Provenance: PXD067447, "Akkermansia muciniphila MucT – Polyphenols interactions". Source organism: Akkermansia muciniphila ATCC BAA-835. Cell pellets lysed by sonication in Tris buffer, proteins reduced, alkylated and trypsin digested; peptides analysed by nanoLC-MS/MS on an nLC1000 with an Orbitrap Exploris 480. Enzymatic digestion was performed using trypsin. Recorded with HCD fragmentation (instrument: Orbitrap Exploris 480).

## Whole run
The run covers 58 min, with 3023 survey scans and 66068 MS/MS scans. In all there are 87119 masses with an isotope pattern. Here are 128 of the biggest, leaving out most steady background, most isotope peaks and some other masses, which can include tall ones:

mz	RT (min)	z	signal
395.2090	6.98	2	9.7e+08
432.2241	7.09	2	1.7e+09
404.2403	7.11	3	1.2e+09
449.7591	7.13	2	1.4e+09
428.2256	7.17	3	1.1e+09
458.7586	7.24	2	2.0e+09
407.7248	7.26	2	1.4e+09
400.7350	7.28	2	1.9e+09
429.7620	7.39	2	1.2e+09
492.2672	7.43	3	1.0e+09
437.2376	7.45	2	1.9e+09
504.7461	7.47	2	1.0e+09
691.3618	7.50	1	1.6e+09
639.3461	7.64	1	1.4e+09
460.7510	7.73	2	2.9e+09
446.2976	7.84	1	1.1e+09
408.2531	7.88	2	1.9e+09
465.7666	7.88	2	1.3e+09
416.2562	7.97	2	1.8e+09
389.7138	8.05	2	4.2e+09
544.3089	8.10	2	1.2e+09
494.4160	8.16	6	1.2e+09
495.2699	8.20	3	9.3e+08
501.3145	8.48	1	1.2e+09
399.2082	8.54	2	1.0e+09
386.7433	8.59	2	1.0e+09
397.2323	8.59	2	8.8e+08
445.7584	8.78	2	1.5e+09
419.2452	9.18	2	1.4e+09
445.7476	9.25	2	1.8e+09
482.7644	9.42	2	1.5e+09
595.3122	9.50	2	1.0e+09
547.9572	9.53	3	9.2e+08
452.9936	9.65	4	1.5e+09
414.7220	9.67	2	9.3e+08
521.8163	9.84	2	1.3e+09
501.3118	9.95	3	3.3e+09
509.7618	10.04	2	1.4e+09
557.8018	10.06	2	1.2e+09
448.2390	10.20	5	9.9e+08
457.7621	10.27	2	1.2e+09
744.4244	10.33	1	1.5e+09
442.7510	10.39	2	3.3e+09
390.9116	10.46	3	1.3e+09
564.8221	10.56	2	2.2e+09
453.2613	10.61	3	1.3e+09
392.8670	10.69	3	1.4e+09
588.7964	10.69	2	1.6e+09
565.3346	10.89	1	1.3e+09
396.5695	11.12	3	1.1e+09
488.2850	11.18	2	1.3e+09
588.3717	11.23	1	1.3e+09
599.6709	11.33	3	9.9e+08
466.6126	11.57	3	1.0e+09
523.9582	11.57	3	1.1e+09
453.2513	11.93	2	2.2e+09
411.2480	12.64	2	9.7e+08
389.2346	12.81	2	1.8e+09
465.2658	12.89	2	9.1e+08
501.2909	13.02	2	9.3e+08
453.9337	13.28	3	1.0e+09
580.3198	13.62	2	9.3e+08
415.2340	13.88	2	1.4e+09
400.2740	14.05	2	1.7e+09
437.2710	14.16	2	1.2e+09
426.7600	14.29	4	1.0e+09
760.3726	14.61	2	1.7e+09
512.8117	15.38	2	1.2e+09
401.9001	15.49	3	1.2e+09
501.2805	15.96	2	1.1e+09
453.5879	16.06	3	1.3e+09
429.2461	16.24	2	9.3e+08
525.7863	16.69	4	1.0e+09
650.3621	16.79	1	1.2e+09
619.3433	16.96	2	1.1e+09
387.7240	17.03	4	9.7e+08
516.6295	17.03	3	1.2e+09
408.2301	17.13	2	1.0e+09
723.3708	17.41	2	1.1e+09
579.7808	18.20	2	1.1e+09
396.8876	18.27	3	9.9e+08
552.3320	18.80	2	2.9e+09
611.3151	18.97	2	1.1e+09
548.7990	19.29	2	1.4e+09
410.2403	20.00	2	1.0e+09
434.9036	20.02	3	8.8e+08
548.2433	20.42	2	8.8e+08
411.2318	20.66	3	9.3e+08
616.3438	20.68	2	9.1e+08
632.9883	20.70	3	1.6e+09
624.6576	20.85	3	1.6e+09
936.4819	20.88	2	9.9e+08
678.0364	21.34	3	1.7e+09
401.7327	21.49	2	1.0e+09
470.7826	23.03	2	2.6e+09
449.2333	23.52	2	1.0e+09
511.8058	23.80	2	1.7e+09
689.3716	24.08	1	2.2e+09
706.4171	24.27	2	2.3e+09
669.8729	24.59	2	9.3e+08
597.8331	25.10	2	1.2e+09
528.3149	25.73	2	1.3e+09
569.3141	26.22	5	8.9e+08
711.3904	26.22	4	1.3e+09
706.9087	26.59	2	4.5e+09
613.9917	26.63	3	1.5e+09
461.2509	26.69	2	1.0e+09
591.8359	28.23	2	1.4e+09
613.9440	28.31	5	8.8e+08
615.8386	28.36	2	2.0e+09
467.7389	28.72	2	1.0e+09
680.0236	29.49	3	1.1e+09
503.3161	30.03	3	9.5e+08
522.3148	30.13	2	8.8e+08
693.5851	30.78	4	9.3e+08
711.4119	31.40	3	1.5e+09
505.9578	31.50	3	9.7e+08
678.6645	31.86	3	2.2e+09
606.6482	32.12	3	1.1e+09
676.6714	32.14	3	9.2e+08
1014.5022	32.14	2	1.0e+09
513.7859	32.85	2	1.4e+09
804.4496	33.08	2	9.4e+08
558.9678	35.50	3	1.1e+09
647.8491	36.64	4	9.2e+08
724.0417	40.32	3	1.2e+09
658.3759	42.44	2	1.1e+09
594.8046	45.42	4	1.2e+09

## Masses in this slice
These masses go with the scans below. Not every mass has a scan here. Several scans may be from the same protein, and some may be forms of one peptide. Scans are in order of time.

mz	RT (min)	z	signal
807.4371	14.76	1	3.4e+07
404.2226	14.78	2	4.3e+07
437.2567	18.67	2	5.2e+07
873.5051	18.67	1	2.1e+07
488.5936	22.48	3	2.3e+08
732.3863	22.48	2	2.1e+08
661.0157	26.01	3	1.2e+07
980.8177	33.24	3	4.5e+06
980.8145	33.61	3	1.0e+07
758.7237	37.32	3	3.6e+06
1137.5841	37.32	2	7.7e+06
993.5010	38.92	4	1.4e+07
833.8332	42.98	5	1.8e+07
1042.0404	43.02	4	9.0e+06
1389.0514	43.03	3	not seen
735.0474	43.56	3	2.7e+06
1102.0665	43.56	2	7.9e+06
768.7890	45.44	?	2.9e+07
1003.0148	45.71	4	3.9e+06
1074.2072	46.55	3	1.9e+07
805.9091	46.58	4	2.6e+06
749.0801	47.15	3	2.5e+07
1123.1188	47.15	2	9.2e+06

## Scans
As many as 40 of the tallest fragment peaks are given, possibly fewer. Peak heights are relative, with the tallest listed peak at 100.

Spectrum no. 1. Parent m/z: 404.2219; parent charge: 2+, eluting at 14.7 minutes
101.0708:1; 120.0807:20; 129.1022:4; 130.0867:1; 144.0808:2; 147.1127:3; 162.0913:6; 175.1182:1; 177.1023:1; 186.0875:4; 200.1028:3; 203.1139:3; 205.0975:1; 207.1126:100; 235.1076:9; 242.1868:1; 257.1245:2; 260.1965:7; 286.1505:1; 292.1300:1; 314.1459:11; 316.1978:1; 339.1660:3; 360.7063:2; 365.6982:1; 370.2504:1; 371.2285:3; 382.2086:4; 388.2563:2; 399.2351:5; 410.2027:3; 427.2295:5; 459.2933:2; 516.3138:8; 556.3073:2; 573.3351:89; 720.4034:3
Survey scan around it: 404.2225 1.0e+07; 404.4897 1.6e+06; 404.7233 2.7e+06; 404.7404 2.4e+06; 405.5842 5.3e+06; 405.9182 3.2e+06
Ion assignments: imm(Q) at 101.07 | imm(F) at 120.08 | y(1)-H2O+ at 129.10 | y(1)-NH3+ at 130.09 | y(1)+ at 147.11 | internal-FG-CO at 177.10 | internal-GGA at 186.09 | internal-AQ at 200.10 | internal-FG at 205.10 | a(2)+ at 207.11 | b(2)+ at 235.11 | y(2)-H2O+ at 242.19 | internal-GAQ at 257.12 | y(2)+ at 260.20 | b(3)+ at 292.13 | internal-GGAQ at 314.15 | y(7)++ at 360.71 | y(3)-NH3+ at 371.23 | y(3)+ at 388.26 | y(4)+ at 459.29 | y(5)+ at 516.31 | y(6)-NH3+ at 556.31 | y(6)+ at 573.34 | y(7)+ at 720.40
Assignment: SFGGAQLK
ID confidence: secure

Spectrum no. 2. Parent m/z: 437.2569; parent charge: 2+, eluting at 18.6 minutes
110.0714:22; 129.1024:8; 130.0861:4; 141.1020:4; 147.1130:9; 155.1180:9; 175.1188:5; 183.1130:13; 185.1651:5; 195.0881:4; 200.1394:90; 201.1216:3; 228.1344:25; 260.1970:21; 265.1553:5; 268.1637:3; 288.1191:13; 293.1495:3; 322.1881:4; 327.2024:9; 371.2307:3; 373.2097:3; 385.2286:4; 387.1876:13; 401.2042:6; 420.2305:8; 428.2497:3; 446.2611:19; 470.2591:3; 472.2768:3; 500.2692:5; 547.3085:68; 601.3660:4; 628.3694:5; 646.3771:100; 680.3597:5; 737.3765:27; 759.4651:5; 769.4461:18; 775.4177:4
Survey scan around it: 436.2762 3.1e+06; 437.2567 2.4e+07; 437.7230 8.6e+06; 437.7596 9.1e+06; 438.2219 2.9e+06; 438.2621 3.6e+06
Ion assignments: y(1)-H2O+ at 129.10 | y(1)-NH3+ at 130.09 | y(1)+ at 147.11 | internal-VT-H2O at 183.11 | a(2)+ at 200.14 | internal-VT at 201.12 | b(2)+ at 228.13 | y(2)+ at 260.20 | y(5)-H2O++ at 265.16 | internal-TGE at 288.12 | b(3)+ at 327.20 | y(3)-H2O+ at 371.23 | internal-VTGE at 387.19 | internal-TGEI at 401.20 | b(4)+ at 428.25 | y(4)+ at 446.26 | y(5)+ at 547.31 | y(6)-H2O+ at 628.37 | y(6)+ at 646.38 | y(7)+ at 759.47
Assignment: NLVTGEIK
ID confidence: secure

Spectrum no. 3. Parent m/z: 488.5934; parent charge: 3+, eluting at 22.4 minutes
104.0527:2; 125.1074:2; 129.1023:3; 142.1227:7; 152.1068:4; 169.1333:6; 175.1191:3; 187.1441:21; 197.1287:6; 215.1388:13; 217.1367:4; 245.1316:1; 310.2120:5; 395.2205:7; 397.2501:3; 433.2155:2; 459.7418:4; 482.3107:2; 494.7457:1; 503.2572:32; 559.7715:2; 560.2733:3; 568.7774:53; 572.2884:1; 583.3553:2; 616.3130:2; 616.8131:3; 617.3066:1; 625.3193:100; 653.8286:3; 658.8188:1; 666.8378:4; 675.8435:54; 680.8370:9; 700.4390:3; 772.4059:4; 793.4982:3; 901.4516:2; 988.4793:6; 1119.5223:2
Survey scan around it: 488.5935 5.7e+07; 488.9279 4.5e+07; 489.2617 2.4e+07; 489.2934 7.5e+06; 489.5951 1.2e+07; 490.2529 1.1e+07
Ion assignments: imm(M) at 104.05 | y(1)+ at 175.12 | a(2)+ at 187.14 | b(2)-H2O+ at 197.13 | b(2)+ at 215.14 | internal-LM-CO at 217.14 | internal-LM at 245.13 | b(3)-H2O+ at 310.21 | y(7)++ at 395.22 | y(4)+ at 433.22 | y(8)++ at 459.74 | y(9)-NH3++ at 494.75 | y(9)++ at 503.26 | y(10)-H2O++ at 559.77 | y(10)-H2O++ isotope at 560.27 | y(10)++ at 568.78 | y(5)-NH3+ at 572.29 | y(11)-H2O++ at 616.31 | b(11)++ at 616.81 | y(11)++ at 625.32 | y(12)-H2O++ at 666.84 | y(12)++ at 675.84 | y(7)-NH3+ at 772.41 | y(8)-NH3+ at 901.45 | y(9)-NH3+ at 988.48 | y(10)-NH3+ at 1119.52
Assignment: LTLMSESLRNSGR
ID confidence: secure

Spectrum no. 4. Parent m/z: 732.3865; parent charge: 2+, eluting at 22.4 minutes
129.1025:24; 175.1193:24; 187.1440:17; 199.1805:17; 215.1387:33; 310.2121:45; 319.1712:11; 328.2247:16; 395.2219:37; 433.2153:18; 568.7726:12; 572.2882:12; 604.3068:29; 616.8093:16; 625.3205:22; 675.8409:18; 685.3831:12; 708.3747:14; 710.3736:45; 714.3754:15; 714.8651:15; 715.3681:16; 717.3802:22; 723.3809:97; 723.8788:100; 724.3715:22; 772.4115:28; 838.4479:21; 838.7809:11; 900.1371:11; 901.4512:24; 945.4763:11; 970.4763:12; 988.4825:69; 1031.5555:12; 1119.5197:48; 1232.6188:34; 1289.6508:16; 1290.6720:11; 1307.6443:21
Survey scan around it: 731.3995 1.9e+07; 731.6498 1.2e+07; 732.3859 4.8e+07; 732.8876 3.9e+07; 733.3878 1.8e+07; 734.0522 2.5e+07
Same neutral mass as scan 3, at another charge and at about the same time. Shared peaks include that scan's b(2)+, b(11)++, y(1)+, y(4)+, y(7)++, y(10)++, y(11)++ and y(12)++.
Ion assignments: y(1)+ at 175.12 | a(2)+ at 187.14 | b(2)+ at 215.14 | b(3)-H2O+ at 310.21 | y(3)+ at 319.17 | b(3)+ at 328.22 | y(7)++ at 395.22 | y(4)+ at 433.22 | y(10)++ at 568.77 | y(5)-NH3+ at 572.29 | b(11)++ at 616.81 | y(11)++ at 625.32 | y(12)++ at 675.84 | y(6)-NH3+ at 685.38 | parent-H2O++ at 723.38 | parent-NH3++ at 723.88 | y(7)-NH3+ at 772.41 | y(8)-NH3+ at 901.45 | y(9)-NH3+ at 988.48 | b(9)+ at 1031.56 | y(10)-NH3+ at 1119.52 | b(11)+ at 1232.62 | b(12)+ at 1289.65
Assignment: LTLMSESLRNSGR
ID confidence: secure

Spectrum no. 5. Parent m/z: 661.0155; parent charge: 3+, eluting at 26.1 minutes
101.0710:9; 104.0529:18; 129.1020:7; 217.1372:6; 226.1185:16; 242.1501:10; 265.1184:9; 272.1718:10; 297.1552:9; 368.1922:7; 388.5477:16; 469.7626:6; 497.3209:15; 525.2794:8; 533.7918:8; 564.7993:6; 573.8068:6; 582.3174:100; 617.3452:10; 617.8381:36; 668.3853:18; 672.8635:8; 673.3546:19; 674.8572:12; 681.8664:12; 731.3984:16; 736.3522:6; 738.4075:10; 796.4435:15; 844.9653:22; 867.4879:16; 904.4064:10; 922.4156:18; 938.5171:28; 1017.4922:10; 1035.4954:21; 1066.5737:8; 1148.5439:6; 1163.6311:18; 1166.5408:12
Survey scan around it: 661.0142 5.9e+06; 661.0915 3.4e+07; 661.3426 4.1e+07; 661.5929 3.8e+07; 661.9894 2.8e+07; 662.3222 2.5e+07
Ion assignments: imm(Q) at 101.07 | a(2)+ at 265.12 | y(11)++ at 617.35 | y(12)++ at 674.86 | y(13)++ at 731.40 | y(16)++ at 844.97
Assignment: EYGGLLDNRSFGGAQLKR
ID confidence: uncertain
Probable co-eluting peptide: EAVSKDYEIMLQAPQAAQGNPKPR/4 at m/z 661.09, with y(2)+ at 272.17 | y(4)+ at 497.32 | y(6)+ at 668.39 | y(7)+ at 796.44 | b(8)+ at 922.42 | y(9)+ at 938.52 | b(9)+ at 1035.50 | y(10)+ at 1066.57 | y(11)+ at 1163.63 | b(10)+ at 1166.54

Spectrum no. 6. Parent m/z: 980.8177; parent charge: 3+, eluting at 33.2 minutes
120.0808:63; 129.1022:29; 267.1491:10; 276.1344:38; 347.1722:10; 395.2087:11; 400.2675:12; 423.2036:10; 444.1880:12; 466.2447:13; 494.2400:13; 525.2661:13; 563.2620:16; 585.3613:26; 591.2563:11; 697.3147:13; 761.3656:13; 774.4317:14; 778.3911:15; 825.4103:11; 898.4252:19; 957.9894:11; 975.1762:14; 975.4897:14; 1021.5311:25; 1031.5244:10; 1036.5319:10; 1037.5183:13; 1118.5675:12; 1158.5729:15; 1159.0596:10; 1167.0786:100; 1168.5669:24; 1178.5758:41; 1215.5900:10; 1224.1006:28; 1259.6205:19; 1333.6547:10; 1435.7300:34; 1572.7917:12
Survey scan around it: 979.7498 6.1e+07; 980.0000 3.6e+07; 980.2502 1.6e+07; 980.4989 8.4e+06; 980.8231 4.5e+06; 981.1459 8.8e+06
Ion assignments: imm(F) at 120.08 | y(1)-H2O+ at 129.10 | b(3)+ at 276.13 | a(4)+ at 395.21 | b(4)+ at 423.20 | a(5)+ at 466.24 | b(5)+ at 494.24 | y(4)+ at 525.27 | b(6)-NH3+ at 591.26 | y(6)+ at 697.31 | internal-PC(+71.04)FTQI at 761.37 | y(14)-NH3++ at 778.39 | y(7)+ at 825.41 | y(17)++ at 957.99 | y(9)+ at 1021.53 | y(18)++ at 1031.52 | y(20)-NH3++ at 1158.57 | y(20)++ at 1167.08 | y(21)-NH3++ at 1215.59 | y(21)++ at 1224.10 | y(22)++ at 1259.62 | y(13)+ at 1435.73 | y(14)+ at 1572.79
Assignment: GAFFANPC(+71.04)FTQIHPTCIPVKGDYQSK
ID confidence: favoured

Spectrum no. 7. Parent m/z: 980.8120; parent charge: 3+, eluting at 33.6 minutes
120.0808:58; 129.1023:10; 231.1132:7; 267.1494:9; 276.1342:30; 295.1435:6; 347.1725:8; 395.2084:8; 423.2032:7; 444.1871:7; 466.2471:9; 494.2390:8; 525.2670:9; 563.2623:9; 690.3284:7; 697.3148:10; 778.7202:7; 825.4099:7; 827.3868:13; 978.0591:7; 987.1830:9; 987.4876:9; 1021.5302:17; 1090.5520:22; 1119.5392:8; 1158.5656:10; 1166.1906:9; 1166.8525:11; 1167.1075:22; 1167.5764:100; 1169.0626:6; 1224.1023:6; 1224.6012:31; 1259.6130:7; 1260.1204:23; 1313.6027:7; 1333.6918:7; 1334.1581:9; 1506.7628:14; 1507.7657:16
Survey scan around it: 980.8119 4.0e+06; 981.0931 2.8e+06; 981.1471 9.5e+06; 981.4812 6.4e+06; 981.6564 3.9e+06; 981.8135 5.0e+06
Ion assignments: imm(F) at 120.08 | y(1)-H2O+ at 129.10 | b(3)+ at 276.13 | a(4)+ at 395.21 | b(4)+ at 423.20 | a(5)+ at 466.25 | b(5)+ at 494.24 | y(4)+ at 525.27 | internal-PCFTQI at 690.33 | y(6)+ at 697.31 | y(7)+ at 825.41 | y(9)+ at 1021.53 | y(20)-NH3++ at 1158.57 | y(21)++ at 1224.10 | y(22)++ at 1259.61 | y(13)+ at 1506.76 | y(13)+ isotope at 1507.77
Assignment: GAFFANPCFTQIHPTC(+71.04)IPVKGDYQSK
ID confidence: outside chance

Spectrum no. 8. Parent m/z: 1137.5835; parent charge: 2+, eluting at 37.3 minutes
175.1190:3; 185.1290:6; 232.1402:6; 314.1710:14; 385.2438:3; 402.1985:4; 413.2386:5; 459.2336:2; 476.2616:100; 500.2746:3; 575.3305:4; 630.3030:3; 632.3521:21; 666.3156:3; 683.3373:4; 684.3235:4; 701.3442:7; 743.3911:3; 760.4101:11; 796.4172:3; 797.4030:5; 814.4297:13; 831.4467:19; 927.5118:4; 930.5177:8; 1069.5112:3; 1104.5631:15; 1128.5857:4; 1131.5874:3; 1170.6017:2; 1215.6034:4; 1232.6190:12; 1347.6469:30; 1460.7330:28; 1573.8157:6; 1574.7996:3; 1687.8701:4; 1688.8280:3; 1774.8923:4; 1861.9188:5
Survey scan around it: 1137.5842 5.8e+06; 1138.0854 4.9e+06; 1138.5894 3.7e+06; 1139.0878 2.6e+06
Ion assignments: y(1)+ at 175.12 | b(2)+ at 185.13 | y(2)+ at 232.14 | b(3)+ at 314.17 | a(4)+ at 385.24 | internal-SSNI at 402.20 | b(4)+ at 413.24 | y(4)-NH3+ at 459.23 | y(4)+ at 476.26 | b(5)+ at 500.27 | y(5)+ at 575.33 | y(6)+ at 632.35 | b(7)-H2O+ at 683.34 | b(7)-NH3+ at 684.32 | b(7)+ at 701.34 | y(7)+ at 760.41 | b(8)-H2O+ at 796.42 | b(8)-NH3+ at 797.40 | b(8)+ at 814.43 | y(8)+ at 831.45 | b(9)+ at 927.51 | y(9)+ at 930.52 | y(10)+ at 1104.56 | parent-H2O++ at 1128.59 | b(11)+ at 1170.60 | y(11)-NH3+ at 1215.60 | y(11)+ at 1232.62 | y(12)+ at 1347.65 | y(13)+ at 1460.73 | y(14)+ at 1573.82 | y(15)+ at 1687.87 | y(16)+ at 1774.89 | y(17)+ at 1861.92
Assignment: LAEVSSNIIDQC(+71.04)VAQGVPFGR
ID confidence: probable

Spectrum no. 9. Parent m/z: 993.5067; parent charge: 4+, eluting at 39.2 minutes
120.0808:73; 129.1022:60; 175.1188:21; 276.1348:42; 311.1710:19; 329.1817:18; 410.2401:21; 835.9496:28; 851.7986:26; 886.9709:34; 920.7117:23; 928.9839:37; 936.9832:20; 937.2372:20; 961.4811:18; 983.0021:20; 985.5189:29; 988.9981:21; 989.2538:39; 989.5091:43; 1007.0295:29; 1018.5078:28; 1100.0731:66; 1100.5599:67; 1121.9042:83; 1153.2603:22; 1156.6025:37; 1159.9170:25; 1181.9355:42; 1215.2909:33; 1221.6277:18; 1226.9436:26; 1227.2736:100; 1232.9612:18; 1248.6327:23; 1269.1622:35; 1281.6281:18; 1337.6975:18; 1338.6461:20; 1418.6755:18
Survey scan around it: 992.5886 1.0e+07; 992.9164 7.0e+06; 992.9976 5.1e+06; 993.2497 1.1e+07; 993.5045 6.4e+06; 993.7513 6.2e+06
Ion assignments: imm(F) at 120.08 | y(1)+ at 175.12 | b(3)+ at 276.13 | y(33)++++ at 961.48 | parent-H2O++++ at 989.00 | parent-H2O++++ isotope at 989.25 | parent-H2O++++ 2nd isotope at 989.51 | y(29)+++ at 1121.90 | y(30)+++ at 1159.92 | y(22)++ at 1269.16 | y(23)++ at 1337.70
Assignment: GAFFANPCFTQIHPTC(+71.04)IPVKGDYQSKLTLMSESLR
ID confidence: outside chance

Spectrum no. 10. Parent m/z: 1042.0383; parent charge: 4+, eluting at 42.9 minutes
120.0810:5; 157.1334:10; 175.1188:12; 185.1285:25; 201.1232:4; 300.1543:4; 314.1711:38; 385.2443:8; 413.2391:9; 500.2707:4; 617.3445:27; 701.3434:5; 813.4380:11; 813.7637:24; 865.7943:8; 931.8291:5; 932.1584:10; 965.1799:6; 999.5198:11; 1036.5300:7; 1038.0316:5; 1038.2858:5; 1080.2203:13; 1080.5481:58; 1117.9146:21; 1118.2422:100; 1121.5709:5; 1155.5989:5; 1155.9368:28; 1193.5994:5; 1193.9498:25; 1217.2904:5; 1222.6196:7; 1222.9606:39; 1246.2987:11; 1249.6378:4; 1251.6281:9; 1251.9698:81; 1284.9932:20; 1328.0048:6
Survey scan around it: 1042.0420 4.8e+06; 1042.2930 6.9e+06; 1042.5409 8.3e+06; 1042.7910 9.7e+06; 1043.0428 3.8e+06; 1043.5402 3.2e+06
Against scan 8, the neutral mass is about 1890.97 Da heavier. The peaks in common include that scan's b(2)+, b(3)+, b(4)+, b(5)+, b(7)+ and y(1)+.
Ion assignments: imm(F) at 120.08 | a(2)+ at 157.13 | y(1)+ at 175.12 | b(2)+ at 185.13 | internal-AEV at 300.15 | b(3)+ at 314.17 | a(4)+ at 385.24 | b(4)+ at 413.24 | b(5)+ at 500.27 | y(11)++ at 617.34 | b(7)+ at 701.34 | y(22)+++ at 813.44 | y(26)+++ at 931.83 | y(26)+++ isotope at 932.16 | y(30)+++ at 1080.22 | y(31)+++ at 1117.91 | y(32)+++ at 1155.60 | y(33)+++ at 1193.60 | y(34)+++ at 1222.62 | y(35)+++ at 1251.63
Assignment: LAEVSSNIIDQCVAQGVPFGREYGGLLDNRSFGGAQLKR
ID confidence: probable

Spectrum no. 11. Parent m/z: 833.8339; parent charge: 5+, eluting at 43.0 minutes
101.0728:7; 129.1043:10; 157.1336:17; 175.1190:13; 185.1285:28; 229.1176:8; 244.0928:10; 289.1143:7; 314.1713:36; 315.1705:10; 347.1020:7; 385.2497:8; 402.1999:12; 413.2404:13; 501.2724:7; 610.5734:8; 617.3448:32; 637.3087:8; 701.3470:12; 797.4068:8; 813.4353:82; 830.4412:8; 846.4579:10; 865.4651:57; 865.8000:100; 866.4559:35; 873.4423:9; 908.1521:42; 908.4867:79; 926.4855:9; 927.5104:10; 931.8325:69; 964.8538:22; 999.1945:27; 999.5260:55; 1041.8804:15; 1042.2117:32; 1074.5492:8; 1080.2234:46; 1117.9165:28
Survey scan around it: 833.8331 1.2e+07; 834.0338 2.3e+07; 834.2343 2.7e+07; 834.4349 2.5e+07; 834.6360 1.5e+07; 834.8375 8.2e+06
The same neutral mass as scan 10, in a different charge state and at about the same time. Shared peaks include that scan's b(4)+, b(7)+, y(1)+, y(11)++, y(22)+++, y(26)+++, y(30)+++ and y(31)+++.
Ion assignments: imm(Q) at 101.07 | a(2)+ at 157.13 | y(1)+ at 175.12 | b(2)+ at 185.13 | internal-DQ at 244.09 | internal-SSN at 289.11 | b(3)+ at 314.17 | internal-SNI at 315.17 | internal-DQC at 347.10 | a(4)+ at 385.25 | internal-SSNI at 402.20 | b(4)+ at 413.24 | y(11)++ at 617.34 | b(7)+ at 701.35 | b(8)-NH3+ at 797.41 | y(22)+++ at 813.44 | parent-NH3^5 at 830.44 | y(23)+++ at 846.46 | y(24)+++ at 865.47 | y(24)+++ isotope at 865.80 | y(25)+++ at 908.15 | y(25)+++ isotope at 908.49 | y(17)++ at 926.49 | b(9)+ at 927.51 | y(26)+++ at 931.83 | y(27)+++ at 964.85 | y(28)+++ at 999.19 | y(28)+++ isotope at 999.53 | y(29)+++ at 1041.88 | y(29)+++ isotope at 1042.21 | y(30)+++ at 1080.22 | y(31)+++ at 1117.92
Assignment: LAEVSSNIIDQCVAQGVPFGREYGGLLDNRSFGGAQLKR
ID confidence: probable

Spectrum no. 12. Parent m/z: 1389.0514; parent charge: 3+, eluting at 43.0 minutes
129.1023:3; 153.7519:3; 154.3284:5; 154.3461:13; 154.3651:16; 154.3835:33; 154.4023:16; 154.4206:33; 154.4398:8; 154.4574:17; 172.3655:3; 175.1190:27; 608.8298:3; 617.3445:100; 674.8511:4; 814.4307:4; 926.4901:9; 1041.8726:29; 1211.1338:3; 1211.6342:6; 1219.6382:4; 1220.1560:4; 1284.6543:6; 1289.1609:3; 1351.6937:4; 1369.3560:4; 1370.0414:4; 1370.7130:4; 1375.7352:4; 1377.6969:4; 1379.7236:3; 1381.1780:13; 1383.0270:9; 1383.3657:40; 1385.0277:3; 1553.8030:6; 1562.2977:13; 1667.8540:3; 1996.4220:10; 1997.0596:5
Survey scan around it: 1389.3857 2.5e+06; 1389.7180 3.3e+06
The same neutral mass as scan 11, in a different charge state and at about the same time. The peaks in common include scan 11's y(1)+, y(11)++ and y(17)++.
Ion assignments: y(1)+ at 175.12 | y(11)-NH3++ at 608.83 | y(11)++ at 617.34 | y(12)++ at 674.85 | b(8)+ at 814.43 | y(17)++ at 926.49 | y(22)-NH3++ at 1211.13 | y(22)-NH3++ isotope at 1211.63 | y(22)++ at 1219.64 | y(36)+++ at 1284.65 | y(24)-NH3++ at 1289.16 | parent-NH3+++ at 1383.37 | y(29)++ at 1562.30 | y(31)-NH3++ at 1667.85
Assignment: LAEVSSNIIDQCVAQGVPFGREYGGLLDNRSFGGAQLKR
ID confidence: uncertain

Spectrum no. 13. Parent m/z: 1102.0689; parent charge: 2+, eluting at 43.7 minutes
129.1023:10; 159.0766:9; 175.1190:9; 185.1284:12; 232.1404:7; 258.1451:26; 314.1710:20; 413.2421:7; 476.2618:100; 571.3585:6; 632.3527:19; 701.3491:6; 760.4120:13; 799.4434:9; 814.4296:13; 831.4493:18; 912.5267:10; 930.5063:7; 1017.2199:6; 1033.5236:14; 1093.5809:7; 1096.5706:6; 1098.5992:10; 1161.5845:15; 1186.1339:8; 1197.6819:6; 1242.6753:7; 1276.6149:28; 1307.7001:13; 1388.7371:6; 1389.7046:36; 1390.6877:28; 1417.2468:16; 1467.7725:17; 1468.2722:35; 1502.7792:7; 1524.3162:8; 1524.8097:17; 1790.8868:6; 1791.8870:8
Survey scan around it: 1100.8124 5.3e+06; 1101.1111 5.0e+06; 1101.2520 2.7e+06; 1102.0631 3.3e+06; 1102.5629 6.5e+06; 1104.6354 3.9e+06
Relative to scan 8, this peptide measures about 71.03 Da lighter. The peaks in common include scan 8's b(8)+, y(1)+, y(2)+, y(4)+, y(6)+, y(7)+, y(8)+ and y(9)+. Moved by the same mass: scan 8's y(10)+ to 1033.52, y(11)+ to 1161.58, y(12)+ to 1276.61, y(13)+ to 1389.70, y(14)+ to 1502.78.
Ion assignments: y(1)+ at 175.12 | b(2)+ at 185.13 | y(2)+ at 232.14 | b(3)+ at 314.17 | b(4)+ at 413.24 | y(4)+ at 476.26 | y(6)+ at 632.35 | b(7)+ at 701.35 | y(7)+ at 760.41 | b(8)+ at 814.43 | y(8)+ at 831.45 | y(9)+ at 930.51 | y(10)+ at 1033.52 | y(11)+ at 1161.58 | y(12)+ at 1276.61 | y(13)+ at 1389.70 | y(14)+ at 1502.78 | y(17)+ at 1790.89 | y(17)+ isotope at 1791.89
Assignment: LAEVSSNIIDQCVAQGVPFGR
ID confidence: secure

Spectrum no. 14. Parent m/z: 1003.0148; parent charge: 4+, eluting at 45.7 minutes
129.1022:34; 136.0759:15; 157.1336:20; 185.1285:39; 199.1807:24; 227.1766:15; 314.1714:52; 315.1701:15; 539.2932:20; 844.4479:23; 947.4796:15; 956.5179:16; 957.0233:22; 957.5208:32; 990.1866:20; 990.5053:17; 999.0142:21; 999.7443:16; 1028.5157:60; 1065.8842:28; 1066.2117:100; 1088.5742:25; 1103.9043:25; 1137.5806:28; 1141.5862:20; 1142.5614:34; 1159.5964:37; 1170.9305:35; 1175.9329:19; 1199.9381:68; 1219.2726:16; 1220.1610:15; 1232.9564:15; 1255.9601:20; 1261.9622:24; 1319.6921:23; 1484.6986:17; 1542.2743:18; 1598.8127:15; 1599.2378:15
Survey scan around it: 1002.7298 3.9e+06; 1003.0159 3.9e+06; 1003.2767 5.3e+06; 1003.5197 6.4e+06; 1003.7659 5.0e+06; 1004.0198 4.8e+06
Relative to scan 10, this peptide measures about 156.09 Da lighter. Shared peaks include that scan's b(2)+ and b(3)+. Shifted by that mass, divided by the ion's charge: that scan's y(11)++ to 539.29 (y(10)++ here).
Ion assignments: y(1)-H2O+ at 129.10 | imm(Y) at 136.08 | a(2)+ at 157.13 | b(2)+ at 185.13 | b(3)+ at 314.17 | y(10)++ at 539.29 | y(21)++ at 1141.59
Assignment: LAEVSSNIIDQCVAQGVPFGREYGGLLDNRSFGGAQLK
ID confidence: uncertain

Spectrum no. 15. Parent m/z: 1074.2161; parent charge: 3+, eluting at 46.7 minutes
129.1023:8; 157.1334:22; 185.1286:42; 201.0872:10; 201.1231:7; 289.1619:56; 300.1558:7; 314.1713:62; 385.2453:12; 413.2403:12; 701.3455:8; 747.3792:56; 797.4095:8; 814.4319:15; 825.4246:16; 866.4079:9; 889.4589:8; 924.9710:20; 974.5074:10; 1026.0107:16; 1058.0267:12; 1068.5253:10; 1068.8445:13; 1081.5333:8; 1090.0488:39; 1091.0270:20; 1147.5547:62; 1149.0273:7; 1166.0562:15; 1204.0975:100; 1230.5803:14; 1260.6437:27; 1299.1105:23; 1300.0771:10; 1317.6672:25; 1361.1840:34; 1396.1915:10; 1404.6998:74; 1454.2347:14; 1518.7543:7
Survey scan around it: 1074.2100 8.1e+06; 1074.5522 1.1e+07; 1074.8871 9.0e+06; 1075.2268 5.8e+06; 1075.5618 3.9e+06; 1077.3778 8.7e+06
Against scan 10, the neutral mass is about 944.50 Da lighter. Recurring here: that scan's b(2)+, b(3)+, b(4)+ and b(7)+.
Ion assignments: a(2)+ at 157.13 | b(2)+ at 185.13 | internal-AE at 201.09 | y(2)+ at 289.16 | internal-AEV at 300.16 | b(3)+ at 314.17 | a(4)+ at 385.25 | b(4)+ at 413.24 | b(7)+ at 701.35 | y(13)++ at 747.38 | b(8)-NH3+ at 797.41 | b(8)+ at 814.43 | y(15)++ at 825.42 | y(16)++ at 889.46 | y(17)++ at 924.97 | y(18)++ at 974.51 | y(19)++ at 1026.01 | parent-NH3+++ at 1068.53 | y(20)-NH3++ at 1081.53 | y(20)++ at 1090.05 | y(21)++ at 1147.55 | y(22)++ at 1204.10 | y(23)++ at 1260.64 | y(24)++ at 1317.67 | y(25)++ at 1361.18 | y(26)-NH3++ at 1396.19 | y(26)++ at 1404.70 | y(27)++ at 1454.23 | y(28)++ at 1518.75
Assignment: LAEVSSNIIDQCVAQGVPFGREYGGLLDNR
ID confidence: probable

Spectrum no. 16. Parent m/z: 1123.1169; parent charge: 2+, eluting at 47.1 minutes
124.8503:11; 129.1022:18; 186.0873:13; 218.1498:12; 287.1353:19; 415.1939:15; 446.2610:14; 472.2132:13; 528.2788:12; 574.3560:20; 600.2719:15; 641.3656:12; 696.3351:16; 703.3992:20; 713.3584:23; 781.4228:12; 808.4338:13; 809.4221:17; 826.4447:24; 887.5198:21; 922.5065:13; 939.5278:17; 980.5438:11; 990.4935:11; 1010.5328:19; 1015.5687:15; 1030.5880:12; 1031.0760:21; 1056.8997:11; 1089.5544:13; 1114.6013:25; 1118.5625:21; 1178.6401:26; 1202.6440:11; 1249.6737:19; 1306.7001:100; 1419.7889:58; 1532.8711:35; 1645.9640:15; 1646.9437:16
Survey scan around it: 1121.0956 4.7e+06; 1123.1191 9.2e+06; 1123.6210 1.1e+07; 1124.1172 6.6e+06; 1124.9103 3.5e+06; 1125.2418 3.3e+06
Ion assignments: y(1)-H2O+ at 129.10 | b(2)+ at 186.09 | y(2)+ at 218.15 | b(3)+ at 287.14 | internal-QTGQ at 415.19 | y(4)+ at 446.26 | b(5)+ at 472.21 | y(5)+ at 574.36 | b(6)+ at 600.27 | b(7)-NH3+ at 696.34 | y(6)+ at 703.40 | b(7)+ at 713.36 | b(8)-H2O+ at 808.43 | b(8)-NH3+ at 809.42 | b(8)+ at 826.44 | y(8)+ at 887.52 | b(9)-NH3+ at 922.51 | b(9)+ at 939.53 | y(9)+ at 1015.57 | parent-NH3++ at 1114.60 | y(10)+ at 1178.64 | y(11)+ at 1249.67 | y(12)+ at 1306.70 | y(13)+ at 1419.79 | y(14)+ at 1532.87 | y(15)+ at 1645.96
Assignment: GQTGQQLLLGAYQALEKEVAK
ID confidence: secure

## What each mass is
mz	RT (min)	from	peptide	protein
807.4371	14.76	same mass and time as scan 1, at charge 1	SFGGAQLK	succinate dehydrogenase (B2UQS9)
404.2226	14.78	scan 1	SFGGAQLK	succinate dehydrogenase (B2UQS9)
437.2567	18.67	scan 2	NLVTGEIK	succinate dehydrogenase (B2UQS9)
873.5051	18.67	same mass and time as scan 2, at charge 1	NLVTGEIK	succinate dehydrogenase (B2UQS9)
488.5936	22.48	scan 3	LTLMSESLRNSGR	succinate dehydrogenase (B2UQS9)
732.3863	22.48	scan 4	LTLMSESLRNSGR	succinate dehydrogenase (B2UQS9)
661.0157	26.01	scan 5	EYGGLLDNRSFGGAQLKR (uncertain)	succinate dehydrogenase (B2UQS9), if the peptide is right
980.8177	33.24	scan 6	GAFFANPC(+71.04)FTQIHPTCIPVKGDYQSK (uncertain)	succinate dehydrogenase (B2UQS9), if the peptide is right
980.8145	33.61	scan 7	GAFFANPCFTQIHPTC(+71.04)IPVKGDYQSK (only a guess)	succinate dehydrogenase (B2UQS9), if the peptide is right
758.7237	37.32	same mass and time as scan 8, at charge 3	LAEVSSNIIDQC(+71.04)VAQGVPFGR	succinate dehydrogenase (B2UQS9)
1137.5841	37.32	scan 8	LAEVSSNIIDQC(+71.04)VAQGVPFGR	succinate dehydrogenase (B2UQS9)
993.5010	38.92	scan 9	GAFFANPCFTQIHPTC(+71.04)IPVKGDYQSKLTLMSESLR (only a guess)	succinate dehydrogenase (B2UQS9), if the peptide is right
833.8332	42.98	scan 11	LAEVSSNIIDQCVAQGVPFGREYGGLLDNRSFGGAQLKR	succinate dehydrogenase (B2UQS9)
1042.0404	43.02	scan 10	LAEVSSNIIDQCVAQGVPFGREYGGLLDNRSFGGAQLKR	succinate dehydrogenase (B2UQS9)
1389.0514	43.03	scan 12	LAEVSSNIIDQCVAQGVPFGREYGGLLDNRSFGGAQLKR (uncertain)	succinate dehydrogenase (B2UQS9), if the peptide is right
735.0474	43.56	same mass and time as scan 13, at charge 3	LAEVSSNIIDQCVAQGVPFGR	succinate dehydrogenase (B2UQS9)
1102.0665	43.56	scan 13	LAEVSSNIIDQCVAQGVPFGR	succinate dehydrogenase (B2UQS9)
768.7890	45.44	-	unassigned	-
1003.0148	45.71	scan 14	LAEVSSNIIDQCVAQGVPFGREYGGLLDNRSFGGAQLK (uncertain)	succinate dehydrogenase (B2UQS9), if the peptide is right
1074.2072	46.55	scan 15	LAEVSSNIIDQCVAQGVPFGREYGGLLDNR	succinate dehydrogenase (B2UQS9)
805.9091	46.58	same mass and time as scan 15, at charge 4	LAEVSSNIIDQCVAQGVPFGREYGGLLDNR	succinate dehydrogenase (B2UQS9)
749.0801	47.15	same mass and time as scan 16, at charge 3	GQTGQQLLLGAYQALEKEVAK	succinate dehydrogenase (B2UQS9)
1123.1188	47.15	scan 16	GQTGQQLLLGAYQALEKEVAK	succinate dehydrogenase (B2UQS9)

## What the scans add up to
- Scans 1, 2, 3, 4, 8, 10, 11, 13, 15 and 16: 7 peptides of succinate dehydrogenase (Amuc_0985, B2UQS9). These scans cover residues 124-162, 168-188, 216-223 and 288-300 of its 652 residues. Scans 5, 6, 7, 9, 12 and 14 may belong here too.